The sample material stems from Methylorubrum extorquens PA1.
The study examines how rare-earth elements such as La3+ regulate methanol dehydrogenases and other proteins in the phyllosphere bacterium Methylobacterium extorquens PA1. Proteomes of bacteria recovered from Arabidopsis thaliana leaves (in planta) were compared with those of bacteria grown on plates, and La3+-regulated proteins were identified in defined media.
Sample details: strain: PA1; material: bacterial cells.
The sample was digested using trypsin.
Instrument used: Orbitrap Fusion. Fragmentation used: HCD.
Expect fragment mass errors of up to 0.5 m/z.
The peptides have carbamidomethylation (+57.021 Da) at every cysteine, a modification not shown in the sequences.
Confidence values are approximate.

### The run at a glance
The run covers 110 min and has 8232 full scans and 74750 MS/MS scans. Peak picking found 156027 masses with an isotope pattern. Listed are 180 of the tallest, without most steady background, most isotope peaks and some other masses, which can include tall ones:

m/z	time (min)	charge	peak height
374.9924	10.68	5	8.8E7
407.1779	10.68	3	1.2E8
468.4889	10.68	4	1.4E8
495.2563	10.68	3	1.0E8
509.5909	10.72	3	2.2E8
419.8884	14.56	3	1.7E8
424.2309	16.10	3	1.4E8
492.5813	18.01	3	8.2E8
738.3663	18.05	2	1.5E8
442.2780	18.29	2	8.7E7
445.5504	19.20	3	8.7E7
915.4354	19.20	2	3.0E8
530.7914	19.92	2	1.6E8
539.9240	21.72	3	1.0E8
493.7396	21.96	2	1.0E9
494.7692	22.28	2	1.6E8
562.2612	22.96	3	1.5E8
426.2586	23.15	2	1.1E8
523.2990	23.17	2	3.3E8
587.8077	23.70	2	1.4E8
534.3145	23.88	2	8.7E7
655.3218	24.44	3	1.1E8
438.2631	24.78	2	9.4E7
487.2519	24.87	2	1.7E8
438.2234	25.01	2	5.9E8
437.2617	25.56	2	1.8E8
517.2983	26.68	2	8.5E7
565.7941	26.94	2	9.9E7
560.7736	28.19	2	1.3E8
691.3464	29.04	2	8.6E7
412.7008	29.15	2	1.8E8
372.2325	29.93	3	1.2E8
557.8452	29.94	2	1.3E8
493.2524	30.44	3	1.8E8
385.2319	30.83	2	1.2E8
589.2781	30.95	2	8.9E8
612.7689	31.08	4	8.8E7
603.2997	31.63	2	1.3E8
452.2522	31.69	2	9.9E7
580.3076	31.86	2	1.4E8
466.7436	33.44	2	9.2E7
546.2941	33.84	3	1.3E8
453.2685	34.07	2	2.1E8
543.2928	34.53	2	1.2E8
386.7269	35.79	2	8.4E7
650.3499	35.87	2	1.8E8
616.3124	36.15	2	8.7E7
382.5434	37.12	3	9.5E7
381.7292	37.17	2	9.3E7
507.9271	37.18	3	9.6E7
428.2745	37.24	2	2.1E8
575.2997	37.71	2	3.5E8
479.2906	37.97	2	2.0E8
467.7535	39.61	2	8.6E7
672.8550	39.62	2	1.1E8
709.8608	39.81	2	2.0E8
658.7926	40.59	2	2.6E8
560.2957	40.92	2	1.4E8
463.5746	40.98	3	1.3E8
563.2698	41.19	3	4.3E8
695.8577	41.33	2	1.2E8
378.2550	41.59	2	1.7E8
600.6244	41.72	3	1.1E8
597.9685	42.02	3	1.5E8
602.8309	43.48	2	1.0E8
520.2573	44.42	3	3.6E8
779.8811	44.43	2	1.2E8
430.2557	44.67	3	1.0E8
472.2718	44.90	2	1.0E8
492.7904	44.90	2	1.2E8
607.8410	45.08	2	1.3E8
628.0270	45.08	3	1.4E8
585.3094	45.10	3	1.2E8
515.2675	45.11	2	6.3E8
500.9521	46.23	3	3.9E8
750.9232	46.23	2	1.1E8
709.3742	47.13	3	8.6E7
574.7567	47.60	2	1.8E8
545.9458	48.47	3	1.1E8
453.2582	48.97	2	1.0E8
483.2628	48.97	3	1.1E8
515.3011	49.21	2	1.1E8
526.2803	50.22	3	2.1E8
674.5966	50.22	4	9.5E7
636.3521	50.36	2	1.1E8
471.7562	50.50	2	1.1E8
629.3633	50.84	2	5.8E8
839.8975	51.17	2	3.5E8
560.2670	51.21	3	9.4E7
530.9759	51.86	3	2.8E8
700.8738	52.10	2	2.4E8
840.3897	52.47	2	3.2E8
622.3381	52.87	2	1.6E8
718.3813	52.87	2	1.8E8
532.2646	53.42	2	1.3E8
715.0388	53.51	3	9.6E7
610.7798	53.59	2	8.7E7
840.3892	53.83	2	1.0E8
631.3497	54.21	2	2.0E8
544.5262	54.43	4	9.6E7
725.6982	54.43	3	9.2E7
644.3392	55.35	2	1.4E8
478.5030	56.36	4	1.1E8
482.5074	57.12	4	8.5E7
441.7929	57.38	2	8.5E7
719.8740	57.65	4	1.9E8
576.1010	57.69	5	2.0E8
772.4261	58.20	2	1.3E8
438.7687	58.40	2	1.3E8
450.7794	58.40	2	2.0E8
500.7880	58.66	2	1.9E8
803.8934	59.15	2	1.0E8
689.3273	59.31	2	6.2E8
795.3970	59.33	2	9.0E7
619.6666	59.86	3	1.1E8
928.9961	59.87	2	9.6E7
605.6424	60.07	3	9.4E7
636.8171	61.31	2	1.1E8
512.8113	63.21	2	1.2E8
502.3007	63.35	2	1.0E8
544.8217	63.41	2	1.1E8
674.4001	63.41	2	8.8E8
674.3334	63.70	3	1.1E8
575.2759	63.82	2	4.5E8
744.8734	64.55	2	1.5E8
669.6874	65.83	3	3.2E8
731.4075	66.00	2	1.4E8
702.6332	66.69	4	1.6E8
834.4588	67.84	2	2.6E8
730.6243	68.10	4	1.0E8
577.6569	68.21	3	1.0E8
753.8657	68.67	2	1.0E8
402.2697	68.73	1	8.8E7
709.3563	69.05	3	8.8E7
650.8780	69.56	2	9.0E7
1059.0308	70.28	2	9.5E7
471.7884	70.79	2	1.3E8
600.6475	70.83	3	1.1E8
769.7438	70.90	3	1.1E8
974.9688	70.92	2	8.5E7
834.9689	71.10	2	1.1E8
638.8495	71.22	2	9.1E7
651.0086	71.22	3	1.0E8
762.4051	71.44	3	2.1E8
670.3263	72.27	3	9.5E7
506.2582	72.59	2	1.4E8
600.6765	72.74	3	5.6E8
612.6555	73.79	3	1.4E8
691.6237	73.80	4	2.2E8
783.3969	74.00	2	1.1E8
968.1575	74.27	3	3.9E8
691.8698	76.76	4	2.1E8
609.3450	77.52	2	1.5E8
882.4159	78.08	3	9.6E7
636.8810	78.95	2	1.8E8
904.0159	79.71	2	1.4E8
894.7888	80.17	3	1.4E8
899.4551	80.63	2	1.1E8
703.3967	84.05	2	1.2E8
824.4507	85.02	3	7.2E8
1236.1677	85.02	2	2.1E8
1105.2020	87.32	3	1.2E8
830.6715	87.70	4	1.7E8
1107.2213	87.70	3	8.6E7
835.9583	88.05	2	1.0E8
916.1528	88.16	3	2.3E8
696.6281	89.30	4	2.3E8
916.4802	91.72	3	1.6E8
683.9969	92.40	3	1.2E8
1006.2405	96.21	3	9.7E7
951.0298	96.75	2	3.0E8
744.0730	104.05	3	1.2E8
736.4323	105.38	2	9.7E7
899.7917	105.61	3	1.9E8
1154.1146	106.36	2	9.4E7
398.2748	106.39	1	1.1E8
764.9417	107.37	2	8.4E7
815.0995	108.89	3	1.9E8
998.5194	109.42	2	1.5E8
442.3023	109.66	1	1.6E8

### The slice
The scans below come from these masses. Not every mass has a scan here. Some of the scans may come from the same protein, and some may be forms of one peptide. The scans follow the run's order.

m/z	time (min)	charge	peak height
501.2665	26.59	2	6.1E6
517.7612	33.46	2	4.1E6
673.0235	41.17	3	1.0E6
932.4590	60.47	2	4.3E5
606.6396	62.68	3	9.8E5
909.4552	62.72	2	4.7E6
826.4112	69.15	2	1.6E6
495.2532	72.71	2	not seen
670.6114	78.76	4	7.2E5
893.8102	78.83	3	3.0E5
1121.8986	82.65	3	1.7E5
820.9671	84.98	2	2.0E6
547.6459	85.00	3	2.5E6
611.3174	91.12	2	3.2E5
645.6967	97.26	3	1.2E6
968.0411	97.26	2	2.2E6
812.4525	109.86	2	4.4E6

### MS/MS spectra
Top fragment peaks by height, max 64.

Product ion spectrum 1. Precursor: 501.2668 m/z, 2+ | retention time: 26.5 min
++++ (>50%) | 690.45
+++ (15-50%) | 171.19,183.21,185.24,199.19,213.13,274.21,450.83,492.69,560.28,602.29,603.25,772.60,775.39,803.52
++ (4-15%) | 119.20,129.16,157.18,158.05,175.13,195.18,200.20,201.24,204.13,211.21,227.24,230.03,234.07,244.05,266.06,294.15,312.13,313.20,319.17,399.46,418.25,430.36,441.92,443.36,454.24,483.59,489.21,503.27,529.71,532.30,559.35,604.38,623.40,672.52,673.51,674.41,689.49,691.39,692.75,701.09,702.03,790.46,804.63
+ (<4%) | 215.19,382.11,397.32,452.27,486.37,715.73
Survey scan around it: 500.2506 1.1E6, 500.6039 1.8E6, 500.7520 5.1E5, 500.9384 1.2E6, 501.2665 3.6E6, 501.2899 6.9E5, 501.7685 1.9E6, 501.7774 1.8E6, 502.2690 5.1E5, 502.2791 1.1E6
Best candidate: TPISAEEVR, 0.99
From: Parvulin-like PPIase (BK022_21035, A0A1S1NWS7, Methylorubrum extorquens)
Interpreted peaks:
  690.45 y(6)
  199.19 b(2)
  450.83 y(8)^2
  803.52 y(7)
  603.25 y(5)
  171.19 a(2)
  274.21 y(2)
  312.13 b(3)
  691.39 y(6) 13C
  804.63 y(7) 13C
  175.13 y(1)
  399.46 b(4)
  157.18 y(1)-H2O
  604.38 y(5) 13C
  532.30 y(4)
  672.52 y(6)-H2O
  294.15 b(3)-H2O
  452.27 b(5)-H2O

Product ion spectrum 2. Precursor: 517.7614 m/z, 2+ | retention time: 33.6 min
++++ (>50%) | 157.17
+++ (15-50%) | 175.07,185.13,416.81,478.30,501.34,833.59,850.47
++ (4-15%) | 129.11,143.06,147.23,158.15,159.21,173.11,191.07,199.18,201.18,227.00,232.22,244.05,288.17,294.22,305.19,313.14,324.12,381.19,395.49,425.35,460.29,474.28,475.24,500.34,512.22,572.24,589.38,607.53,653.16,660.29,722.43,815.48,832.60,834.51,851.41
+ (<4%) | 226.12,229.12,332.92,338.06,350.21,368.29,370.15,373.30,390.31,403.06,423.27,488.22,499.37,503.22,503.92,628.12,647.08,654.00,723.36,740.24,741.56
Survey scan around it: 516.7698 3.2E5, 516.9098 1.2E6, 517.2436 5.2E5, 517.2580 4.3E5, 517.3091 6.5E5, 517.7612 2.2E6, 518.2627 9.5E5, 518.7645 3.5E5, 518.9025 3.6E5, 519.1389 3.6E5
Best candidate: AIQDEPSFK, 0.99
From: Parvulin-like PPIase (BK022_21035, A0A1S1NWS7, Methylorubrum extorquens)
Interpreted peaks:
  157.17 a(2)
  478.30 y(4)
  416.81 y(7)-H2O^2
  185.13 b(2)
  850.47 y(7)
  147.23 y(1)
  722.43 y(6)
  851.41 y(7) 13C
  589.38 y(5)-H2O
  381.19 y(3)
  294.22 y(2)
  129.11 y(1)-H2O
  460.29 y(4)-H2O
  313.14 b(3)

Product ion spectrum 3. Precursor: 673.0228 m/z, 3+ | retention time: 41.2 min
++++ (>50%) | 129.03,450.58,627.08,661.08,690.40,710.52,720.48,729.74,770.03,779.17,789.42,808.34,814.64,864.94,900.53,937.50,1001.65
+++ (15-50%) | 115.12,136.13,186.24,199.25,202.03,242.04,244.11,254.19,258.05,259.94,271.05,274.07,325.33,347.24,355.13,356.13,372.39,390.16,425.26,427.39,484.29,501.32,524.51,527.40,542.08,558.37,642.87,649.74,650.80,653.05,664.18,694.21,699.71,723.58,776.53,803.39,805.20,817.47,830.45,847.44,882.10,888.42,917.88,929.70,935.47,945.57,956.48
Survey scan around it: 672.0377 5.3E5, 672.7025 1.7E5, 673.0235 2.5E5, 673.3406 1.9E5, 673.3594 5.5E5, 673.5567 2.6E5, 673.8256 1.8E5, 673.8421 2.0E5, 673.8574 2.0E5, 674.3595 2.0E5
Relative to scan 1, this peptide measures about 1015.53 Da heavier. The peaks in common include that scan's y(2), y(6) and y(7).
Best candidate: GGSSTAVATVGKTPISAEEVR, 0.99
From: Parvulin-like PPIase (BK022_21035, A0A1S1NWS7, Methylorubrum extorquens)
Interpreted peaks:
  779.17 y(15)^2
  900.53 y(8)
  729.74 y(14)^2
  814.64 y(16)^2
  1001.65 y(9)
  808.34 b(18)^2
  690.40 y(6)
  864.94 y(17)^2
  694.21 y(13)^2
  390.16 b(5)
  274.07 y(2)
  115.12 b(2)
  202.03 b(3)
  664.18 b(15)^2
  888.42 b(11)
  803.39 y(7)

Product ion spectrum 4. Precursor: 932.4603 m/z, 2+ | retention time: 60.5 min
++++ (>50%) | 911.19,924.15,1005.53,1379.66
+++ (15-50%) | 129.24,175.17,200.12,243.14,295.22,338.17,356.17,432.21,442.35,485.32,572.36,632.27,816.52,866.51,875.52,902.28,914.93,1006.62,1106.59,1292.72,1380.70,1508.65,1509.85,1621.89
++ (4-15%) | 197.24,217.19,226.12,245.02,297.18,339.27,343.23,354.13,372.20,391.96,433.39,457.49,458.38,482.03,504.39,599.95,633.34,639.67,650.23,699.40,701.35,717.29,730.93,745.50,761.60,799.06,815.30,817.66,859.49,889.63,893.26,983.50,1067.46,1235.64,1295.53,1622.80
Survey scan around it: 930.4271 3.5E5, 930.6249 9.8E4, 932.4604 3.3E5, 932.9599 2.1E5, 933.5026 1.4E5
Best candidate: (carb)-AKIESGETPFETVAADR, 0.85
From: Parvulin-like PPIase (BK022_21035, A0A1S1NWS7, Methylorubrum extorquens)
Interpreted peaks:
  1005.53 y(9)
  1379.66 y(13)
  1508.65 y(14)
  1106.59 y(10)
  175.17 y(1)
  875.52 y(16)^2
  1292.72 y(12)
  356.17 b(3)
  485.32 b(4)
  1006.62 y(9) 13C
  1621.89 y(15)
  338.17 b(3)-H2O
  243.14 b(2)
  1509.85 y(14) 13C
  632.27 y(6)
  432.21 y(4)
  1380.70 y(13) 13C
  572.36 b(5)
  1235.64 y(11)
  859.49 b(8)
  1622.80 y(15) 13C
  226.12 b(2)-NH3
  343.23 y(3)-H2O

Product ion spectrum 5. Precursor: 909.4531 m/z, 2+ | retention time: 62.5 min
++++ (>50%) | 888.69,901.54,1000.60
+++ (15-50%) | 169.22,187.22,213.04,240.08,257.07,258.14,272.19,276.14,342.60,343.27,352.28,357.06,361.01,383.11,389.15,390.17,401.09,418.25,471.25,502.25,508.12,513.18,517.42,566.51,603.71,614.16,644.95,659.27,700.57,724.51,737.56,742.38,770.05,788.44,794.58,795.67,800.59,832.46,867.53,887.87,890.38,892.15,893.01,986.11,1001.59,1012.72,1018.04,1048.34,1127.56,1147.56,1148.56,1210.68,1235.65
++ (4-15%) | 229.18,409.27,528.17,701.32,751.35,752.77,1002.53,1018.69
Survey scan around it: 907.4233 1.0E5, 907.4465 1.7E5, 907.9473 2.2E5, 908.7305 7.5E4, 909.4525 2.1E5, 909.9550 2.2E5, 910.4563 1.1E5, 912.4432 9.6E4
Best candidate: TIQQISFPDEAAAAEAR, 0.90
From: Parvulin-like PPIase (BK022_21035, A0A1S1NWS7, Methylorubrum extorquens)
Interpreted peaks:
  1000.60 y(10)
  471.25 b(4)
  1012.72 b(9)-H2O
  1001.59 y(10) 13C
  343.27 b(3)
  187.22 a(2)
  517.42 y(5)
  788.44 y(8)
  800.59 b(7)-H2O
  1147.56 y(11)
  566.51 b(5)-H2O
  659.27 y(7)
  229.18 y(2)-NH3

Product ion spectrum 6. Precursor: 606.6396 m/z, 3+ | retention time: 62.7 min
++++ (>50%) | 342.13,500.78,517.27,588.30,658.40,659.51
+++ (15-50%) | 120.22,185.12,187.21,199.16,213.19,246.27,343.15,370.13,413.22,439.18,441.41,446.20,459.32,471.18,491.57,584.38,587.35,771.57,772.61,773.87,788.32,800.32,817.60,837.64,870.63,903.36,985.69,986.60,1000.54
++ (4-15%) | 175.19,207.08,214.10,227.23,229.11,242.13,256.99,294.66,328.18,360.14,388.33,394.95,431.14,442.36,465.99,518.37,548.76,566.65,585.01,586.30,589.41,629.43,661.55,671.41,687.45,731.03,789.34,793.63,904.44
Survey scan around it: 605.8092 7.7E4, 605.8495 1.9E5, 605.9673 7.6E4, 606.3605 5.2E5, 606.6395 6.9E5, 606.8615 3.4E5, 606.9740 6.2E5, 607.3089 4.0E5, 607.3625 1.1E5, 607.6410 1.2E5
Same neutral mass as scan 5, in a different charge state and at about the same time. Recurring here: that scan's b(4), y(5), y(8) and y(10).
Best candidate: TIQQISFPDEAAAAEAR, 0.99
From: Parvulin-like PPIase (BK022_21035, A0A1S1NWS7, Methylorubrum extorquens)
Interpreted peaks:
  517.27 y(5)
  588.30 y(6)
  500.78 y(10)^2
  446.20 y(4)
  187.21 a(2)
  471.18 b(4)
  903.36 y(9)
  246.27 y(2)
  1000.54 y(10)
  120.22 imm. F
  788.32 y(8)
  584.38 b(5)
  518.37 y(5) 13C
  394.95 y(8)^2
  904.44 y(9) 13C
  294.66 y(6)^2
  589.41 y(6) 13C
  229.11 y(2)-NH3
  175.19 y(1)
  671.41 b(6)

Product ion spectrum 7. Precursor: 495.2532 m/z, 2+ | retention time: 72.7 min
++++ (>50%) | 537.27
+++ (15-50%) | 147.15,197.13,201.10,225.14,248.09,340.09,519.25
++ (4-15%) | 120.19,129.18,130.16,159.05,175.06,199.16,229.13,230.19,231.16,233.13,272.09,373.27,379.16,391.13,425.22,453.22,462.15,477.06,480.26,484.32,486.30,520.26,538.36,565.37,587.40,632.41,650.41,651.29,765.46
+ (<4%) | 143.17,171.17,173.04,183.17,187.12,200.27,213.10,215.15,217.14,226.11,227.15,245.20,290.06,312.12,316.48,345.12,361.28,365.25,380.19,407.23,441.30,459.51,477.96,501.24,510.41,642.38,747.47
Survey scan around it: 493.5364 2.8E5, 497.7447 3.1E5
Best candidate: (pyro)-QLDLGTMTK, 0.99
From: Parvulin-like PPIase (BK022_21035, A0A1S1NWS7, Methylorubrum extorquens)
Interpreted peaks:
  537.27 y(5)
  197.13 a(2)
  519.25 y(5)-H2O
  248.09 y(2)
  225.14 b(2)
  340.09 b(3)
  147.15 y(1)
  650.41 y(6)
  379.16 y(3)
  129.18 y(1)-H2O
  480.26 y(4)
  538.36 y(5) 13C
  486.30 parent-H2O^2
  765.46 y(7)
  230.19 y(2)-H2O
  632.41 y(6)-H2O
  425.22 a(4)
  651.29 y(6) 13C
  453.22 b(4)
  510.41 b(5)
  380.19 y(3) 13C
  747.47 y(7)-H2O
  312.12 a(3)
  361.28 y(3)-H2O

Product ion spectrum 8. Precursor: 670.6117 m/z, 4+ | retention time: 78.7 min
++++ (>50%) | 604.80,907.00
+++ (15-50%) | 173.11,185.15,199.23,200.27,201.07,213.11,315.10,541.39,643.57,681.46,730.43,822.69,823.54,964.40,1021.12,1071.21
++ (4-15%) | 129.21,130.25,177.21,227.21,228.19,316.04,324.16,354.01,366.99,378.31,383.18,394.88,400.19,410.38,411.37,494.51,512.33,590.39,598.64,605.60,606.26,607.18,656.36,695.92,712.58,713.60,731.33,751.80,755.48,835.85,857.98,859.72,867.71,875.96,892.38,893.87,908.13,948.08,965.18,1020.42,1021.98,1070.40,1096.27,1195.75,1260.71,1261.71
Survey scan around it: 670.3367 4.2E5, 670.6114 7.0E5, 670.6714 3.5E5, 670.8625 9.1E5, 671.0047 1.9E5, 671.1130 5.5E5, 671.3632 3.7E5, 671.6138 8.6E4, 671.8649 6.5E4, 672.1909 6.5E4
Best candidate: SLNLLVLDPAALAKPDEVSDDEARK, 0.99
From: a variant or close relative of Parvulin-like PPIase (BK022_21035, A0A1S1NWS7, Methylorubrum extorquens)
Interpreted peaks:
  604.80 y(17)^3
  173.11 a(2)
  964.40 y(18)^2
  730.43 y(13)^2
  315.10 b(3)
  541.39 b(5)
  822.69 y(15)^2
  857.98 y(16)^2
  1020.42 y(19)^2
  1070.40 y(20)^2
  1260.71 y(11)
  400.19 a(4)

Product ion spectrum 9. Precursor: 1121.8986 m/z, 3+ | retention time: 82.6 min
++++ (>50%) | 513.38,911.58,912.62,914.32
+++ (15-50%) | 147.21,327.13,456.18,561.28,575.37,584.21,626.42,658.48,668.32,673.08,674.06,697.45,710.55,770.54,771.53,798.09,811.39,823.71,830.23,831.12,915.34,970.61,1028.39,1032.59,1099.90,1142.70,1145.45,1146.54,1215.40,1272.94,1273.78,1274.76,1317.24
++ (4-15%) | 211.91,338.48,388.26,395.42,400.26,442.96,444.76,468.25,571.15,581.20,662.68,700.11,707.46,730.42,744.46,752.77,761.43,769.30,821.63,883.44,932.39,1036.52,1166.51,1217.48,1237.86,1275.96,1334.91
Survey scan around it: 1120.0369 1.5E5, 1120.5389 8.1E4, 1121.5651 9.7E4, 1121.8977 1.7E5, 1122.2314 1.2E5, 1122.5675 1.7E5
Best candidate: RDAAVLTLAPSAAGEIPAPTDEALTTYYENN(deam)K, 0.65 or RDAAVLTLAPSAAGEIPAPTDEALTTYYEN(deam)NK, 0.15 or RDAAVLTLAPSAAGEIPAPTDEALTTYYENNK isolated at M+1, 0.05
A deamidated peptide is hard to tell from a heavier isotope of the unmodified one.
From: Parvulin-like PPIase (BK022_21035, A0A1S1NWS7, Methylorubrum extorquens)
Interpreted peaks for the first candidate:
  911.58 b(9)
  914.32 y(16)^2
  513.38 b(5)
  912.62 b(9) 13C
  626.42 b(6)
  147.21 y(1)
  668.32 y(5)
  1099.90 y(20)^2
  674.06 y(11)^2
  1146.54 y(9)
  932.39 y(7)
  769.30 b(16)^2
  1217.48 y(10)
  1237.86 b(13)

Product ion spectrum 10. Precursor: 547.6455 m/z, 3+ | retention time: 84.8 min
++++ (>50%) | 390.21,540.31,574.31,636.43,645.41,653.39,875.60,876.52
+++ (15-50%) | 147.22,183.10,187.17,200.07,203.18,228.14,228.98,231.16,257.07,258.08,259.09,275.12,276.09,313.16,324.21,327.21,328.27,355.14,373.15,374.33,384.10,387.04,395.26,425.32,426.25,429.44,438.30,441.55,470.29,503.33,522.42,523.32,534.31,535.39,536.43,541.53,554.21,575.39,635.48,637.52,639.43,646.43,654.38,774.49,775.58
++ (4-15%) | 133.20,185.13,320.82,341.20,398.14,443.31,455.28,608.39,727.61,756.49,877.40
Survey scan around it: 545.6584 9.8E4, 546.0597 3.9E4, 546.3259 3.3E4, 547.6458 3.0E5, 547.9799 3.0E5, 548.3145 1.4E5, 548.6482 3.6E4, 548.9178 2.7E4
Best candidate: QVLAQLITEAALDQK, 0.99
From: Parvulin-like PPIase (BK022_21035, A0A1S1NWS7, Methylorubrum extorquens)
Interpreted peaks:
  875.60 y(8)
  540.31 b(5)
  645.41 y(6)
  574.31 y(5)
  653.39 b(6)
  636.43 b(6)-NH3
  390.21 y(3)
  503.33 y(4)
  275.12 y(2)
  313.16 a(3)
  425.32 b(8)-H2O^2
  774.49 y(7)
  200.07 a(2)
  147.22 y(1)
  395.26 b(4)-NH3
  534.31 b(10)^2
  637.52 b(6)-NH3 13C
  324.21 b(3)-NH3
  373.15 y(3)-NH3
  438.30 y(8)^2
  575.39 y(5) 13C
  228.14 b(2)
  775.58 y(7) 13C
  341.20 b(3)

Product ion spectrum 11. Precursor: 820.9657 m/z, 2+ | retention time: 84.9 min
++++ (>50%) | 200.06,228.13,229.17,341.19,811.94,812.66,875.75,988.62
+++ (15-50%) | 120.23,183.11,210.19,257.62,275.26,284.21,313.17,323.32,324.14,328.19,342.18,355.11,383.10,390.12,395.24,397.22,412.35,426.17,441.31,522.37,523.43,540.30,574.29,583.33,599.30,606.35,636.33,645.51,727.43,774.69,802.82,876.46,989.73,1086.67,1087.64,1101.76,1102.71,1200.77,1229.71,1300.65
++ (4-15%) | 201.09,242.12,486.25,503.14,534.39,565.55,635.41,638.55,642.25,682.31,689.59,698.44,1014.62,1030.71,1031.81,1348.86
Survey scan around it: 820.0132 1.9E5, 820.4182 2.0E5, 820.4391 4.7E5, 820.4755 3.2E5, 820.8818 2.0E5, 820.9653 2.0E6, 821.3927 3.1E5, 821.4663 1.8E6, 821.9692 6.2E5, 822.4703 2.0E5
Same neutral mass as scan 10, in a different charge state and at about the same time. Shared peaks include scan 10's b(5), y(2), y(3), y(4), y(5), y(6), y(7) and y(8).
Best candidate: QVLAQLITEAALDQK, 0.99
From: Parvulin-like PPIase (BK022_21035, A0A1S1NWS7, Methylorubrum extorquens)
Interpreted peaks:
  200.06 a(2)
  988.62 y(9)
  811.94 parent-H2O^2
  228.13 b(2)
  875.75 y(8)
  341.19 b(3)
  645.51 y(6)
  313.17 a(3)
  1101.76 y(10)
  412.35 b(4)
  774.69 y(7)
  1300.65 y(12)
  523.43 b(5)-NH3
  390.12 y(3)
  395.24 b(4)-NH3
  1229.71 y(11)
  275.26 y(2)
  323.32 b(3)-H2O
  540.30 b(5)
  210.19 b(2)-H2O
  574.29 y(5)
  522.37 b(5)-H2O
  1102.71 y(10) 13C
  989.73 y(9) 13C
  503.14 y(4)
  635.41 b(6)-H2O
  1348.86 b(13)-H2O

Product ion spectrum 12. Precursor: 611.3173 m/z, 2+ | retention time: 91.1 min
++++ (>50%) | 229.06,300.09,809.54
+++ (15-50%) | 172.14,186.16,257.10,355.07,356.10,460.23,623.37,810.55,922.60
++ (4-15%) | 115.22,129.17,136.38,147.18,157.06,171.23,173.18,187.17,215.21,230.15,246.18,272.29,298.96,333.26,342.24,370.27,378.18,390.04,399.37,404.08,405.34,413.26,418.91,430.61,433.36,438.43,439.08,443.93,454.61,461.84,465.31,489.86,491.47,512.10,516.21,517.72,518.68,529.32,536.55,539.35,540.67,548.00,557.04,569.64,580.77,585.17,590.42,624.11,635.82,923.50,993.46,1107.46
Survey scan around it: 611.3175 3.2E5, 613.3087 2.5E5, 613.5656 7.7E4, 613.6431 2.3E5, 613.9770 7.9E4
Best candidate: (carb)-AGGAIWYDVVK, 0.90
From: a variant or close relative of Parvulin-like PPIase (BK022_21035, A0A1S1NWS7, Methylorubrum extorquens)
Interpreted peaks:
  300.09 b(4)
  229.06 b(3)
  809.54 y(6)
  623.37 y(5)
  922.60 y(7)
  172.14 b(2)
  810.55 y(6) 13C
  460.23 y(4)
  413.26 b(5)
  147.18 y(1)
  129.17 y(1)-H2O
  461.84 y(7)^2
  993.46 y(8)
  923.50 y(7) 13C
  272.29 a(4)
  115.22 b(1)
  246.18 y(2)
  1107.46 y(10)
  405.34 y(6)^2

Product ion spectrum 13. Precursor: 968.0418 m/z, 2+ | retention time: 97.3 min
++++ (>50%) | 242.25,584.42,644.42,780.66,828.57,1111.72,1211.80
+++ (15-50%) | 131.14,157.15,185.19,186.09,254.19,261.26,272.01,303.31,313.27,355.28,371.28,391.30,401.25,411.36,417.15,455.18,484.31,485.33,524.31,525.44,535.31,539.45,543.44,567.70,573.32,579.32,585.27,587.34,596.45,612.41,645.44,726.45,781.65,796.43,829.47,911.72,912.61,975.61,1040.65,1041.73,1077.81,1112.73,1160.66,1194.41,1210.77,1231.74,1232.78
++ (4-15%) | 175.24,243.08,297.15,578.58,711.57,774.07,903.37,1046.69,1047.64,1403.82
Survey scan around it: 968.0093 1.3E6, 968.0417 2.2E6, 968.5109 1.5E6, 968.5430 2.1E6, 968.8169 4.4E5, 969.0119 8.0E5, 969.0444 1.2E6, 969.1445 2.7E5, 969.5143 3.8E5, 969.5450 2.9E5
Best candidate: LQLADAIVAEMPVPQAIR, 0.99
From: Parvulin-like PPIase (BK022_21035, A0A1S1NWS7, Methylorubrum extorquens)
Interpreted peaks:
  584.42 y(5)
  780.66 y(7)
  1111.72 y(10)
  242.25 b(2)
  1210.77 y(11)
  911.72 y(8) or y(17)^2
  781.65 y(7) 13C
  157.15 y(1)-H2O
  1040.65 y(9)
  1041.73 y(9) 13C
  1112.73 y(10) 13C
  355.28 b(3)
  585.27 y(5) 13C
  612.41 b(6)
  524.31 b(5)-NH3
  175.24 y(1)

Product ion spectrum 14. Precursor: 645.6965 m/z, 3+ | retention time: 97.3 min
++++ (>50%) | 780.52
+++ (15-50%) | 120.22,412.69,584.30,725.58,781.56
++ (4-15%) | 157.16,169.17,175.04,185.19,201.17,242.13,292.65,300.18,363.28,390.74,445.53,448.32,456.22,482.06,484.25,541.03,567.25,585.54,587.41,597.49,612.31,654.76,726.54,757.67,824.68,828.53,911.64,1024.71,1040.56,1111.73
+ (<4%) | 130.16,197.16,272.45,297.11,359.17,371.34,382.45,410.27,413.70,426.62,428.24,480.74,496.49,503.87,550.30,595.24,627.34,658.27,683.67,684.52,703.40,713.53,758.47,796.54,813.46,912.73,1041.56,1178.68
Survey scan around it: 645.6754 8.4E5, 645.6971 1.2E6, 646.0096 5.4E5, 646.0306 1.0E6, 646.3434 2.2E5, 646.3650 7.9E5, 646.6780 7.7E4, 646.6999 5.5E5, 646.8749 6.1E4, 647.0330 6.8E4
The same neutral mass as scan 13, at another charge and at about the same time. Shared peaks include scan 13's b(2), b(6), y(5), y(7), y(9) and y(10).
Best candidate: LQLADAIVAEMPVPQAIR, 0.99
From: Parvulin-like PPIase (BK022_21035, A0A1S1NWS7, Methylorubrum extorquens)
Interpreted peaks:
  780.52 y(7)
  584.30 y(5)
  781.56 y(7) 13C
  725.58 b(7)
  292.65 y(5)^2
  448.32 b(9)^2
  242.13 b(2)
  911.64 y(8)
  456.22 y(8)^2
  390.74 y(7)^2
  824.68 b(8) or b(16)^2
  1111.73 y(10)
  1024.71 b(10)
  612.31 b(6)
  726.54 b(7) 13C
  1040.56 y(9)
  912.73 y(8) 13C
  683.67 y(6)
  1041.56 y(9) 13C

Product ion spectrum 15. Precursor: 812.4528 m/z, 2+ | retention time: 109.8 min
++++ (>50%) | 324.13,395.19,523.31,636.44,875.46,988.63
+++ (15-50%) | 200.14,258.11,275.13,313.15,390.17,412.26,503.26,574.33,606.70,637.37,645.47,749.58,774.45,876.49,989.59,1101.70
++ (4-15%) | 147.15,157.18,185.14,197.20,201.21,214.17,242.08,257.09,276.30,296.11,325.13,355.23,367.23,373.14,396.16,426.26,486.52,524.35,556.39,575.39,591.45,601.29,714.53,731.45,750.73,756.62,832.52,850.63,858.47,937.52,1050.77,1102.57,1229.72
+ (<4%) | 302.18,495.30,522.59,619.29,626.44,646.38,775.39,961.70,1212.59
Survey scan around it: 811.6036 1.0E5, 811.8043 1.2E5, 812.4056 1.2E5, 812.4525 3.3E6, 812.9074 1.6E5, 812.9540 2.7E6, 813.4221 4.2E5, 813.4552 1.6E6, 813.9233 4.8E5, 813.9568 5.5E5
Against scan 10, this peptide measures about 17.02 Da lighter. Shared peaks include that scan's y(1), y(2), y(3), y(4), y(5), y(6), y(7) and y(8). Shifted by that mass: that scan's b(3) to 324.13, b(5) to 523.31, b(6) to 636.44.
Best candidate: (pyro)-QVLAQLITEAALDQK, 0.99
From: Parvulin-like PPIase (BK022_21035, A0A1S1NWS7, Methylorubrum extorquens)
Interpreted peaks:
  636.44 b(6)
  324.13 b(3)
  875.46 y(8)
  395.19 b(4)
  523.31 b(5)
  988.63 y(9)
  1101.70 y(10)
  390.17 y(3)
  645.47 y(6)
  876.49 y(8) 13C
  574.33 y(5)
  275.13 y(2)
  774.45 y(7)
  503.26 y(4)
  749.58 b(7)
  989.59 y(9) 13C
  258.11 y(2)-NH3
  637.37 b(6) 13C
  524.35 b(5) 13C
  367.23 a(4)
  296.11 a(3)
  1102.57 y(10) 13C
  396.16 b(4) 13C
  257.09 y(2)-H2O
  850.63 b(8)
  832.52 b(8)-H2O
  147.15 y(1)
  1050.77 b(10)
  373.14 y(3)-NH3
  858.47 y(8)-NH3
  731.45 b(7)-H2O
  556.39 y(5)-H2O
  575.39 y(5) 13C
  1229.72 y(11)
  750.73 b(7) 13C
  1212.59 y(11)-NH3
  775.39 y(7) 13C
  495.30 a(5)
  961.70 b(9)-H2O
  646.38 y(6) 13C
  619.29 b(6)-NH3

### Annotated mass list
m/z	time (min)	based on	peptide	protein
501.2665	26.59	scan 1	TPISAEEVR	Parvulin-like PPIase (A0A1S1NWS7)
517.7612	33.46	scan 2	AIQDEPSFK	Parvulin-like PPIase (A0A1S1NWS7)
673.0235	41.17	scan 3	GGSSTAVATVGKTPISAEEVR	Parvulin-like PPIase (A0A1S1NWS7)
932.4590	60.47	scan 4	(carb)-AKIESGETPFETVAADR	Parvulin-like PPIase (A0A1S1NWS7)
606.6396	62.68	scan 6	TIQQISFPDEAAAAEAR	Parvulin-like PPIase (A0A1S1NWS7)
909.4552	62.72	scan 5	TIQQISFPDEAAAAEAR	Parvulin-like PPIase (A0A1S1NWS7)
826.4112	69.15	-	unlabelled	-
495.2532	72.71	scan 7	(pyro)-QLDLGTMTK	Parvulin-like PPIase (A0A1S1NWS7)
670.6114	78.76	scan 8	SLNLLVLDPAALAKPDEVSDDEARK	a variant or close relative of Parvulin-like PPIase (A0A1S1NWS7)
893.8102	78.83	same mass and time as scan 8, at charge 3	SLNLLVLDPAALAKPDEVSDDEARK	a variant or close relative of Parvulin-like PPIase (A0A1S1NWS7)
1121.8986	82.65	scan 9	RDAAVLTLAPSAAGEIPAPTDEALTTYYENN(deam)K (uncertain)	Parvulin-like PPIase (A0A1S1NWS7)
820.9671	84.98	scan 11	QVLAQLITEAALDQK	Parvulin-like PPIase (A0A1S1NWS7)
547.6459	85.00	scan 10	QVLAQLITEAALDQK	Parvulin-like PPIase (A0A1S1NWS7)
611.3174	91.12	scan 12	(carb)-AGGAIWYDVVK	a variant or close relative of Parvulin-like PPIase (A0A1S1NWS7)
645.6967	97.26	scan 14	LQLADAIVAEMPVPQAIR	Parvulin-like PPIase (A0A1S1NWS7)
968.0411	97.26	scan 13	LQLADAIVAEMPVPQAIR	Parvulin-like PPIase (A0A1S1NWS7)
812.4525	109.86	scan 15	(pyro)-QVLAQLITEAALDQK	Parvulin-like PPIase (A0A1S1NWS7)

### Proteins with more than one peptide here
- Scans 1, 2, 3, 4, 5, 6, 7, 8, 9, 10, 11, 12, 13, 14 and 15: 11 peptides of Parvulin-like PPIase (BK022_21035, A0A1S1NWS7, Methylorubrum extorquens) or of its close relatives.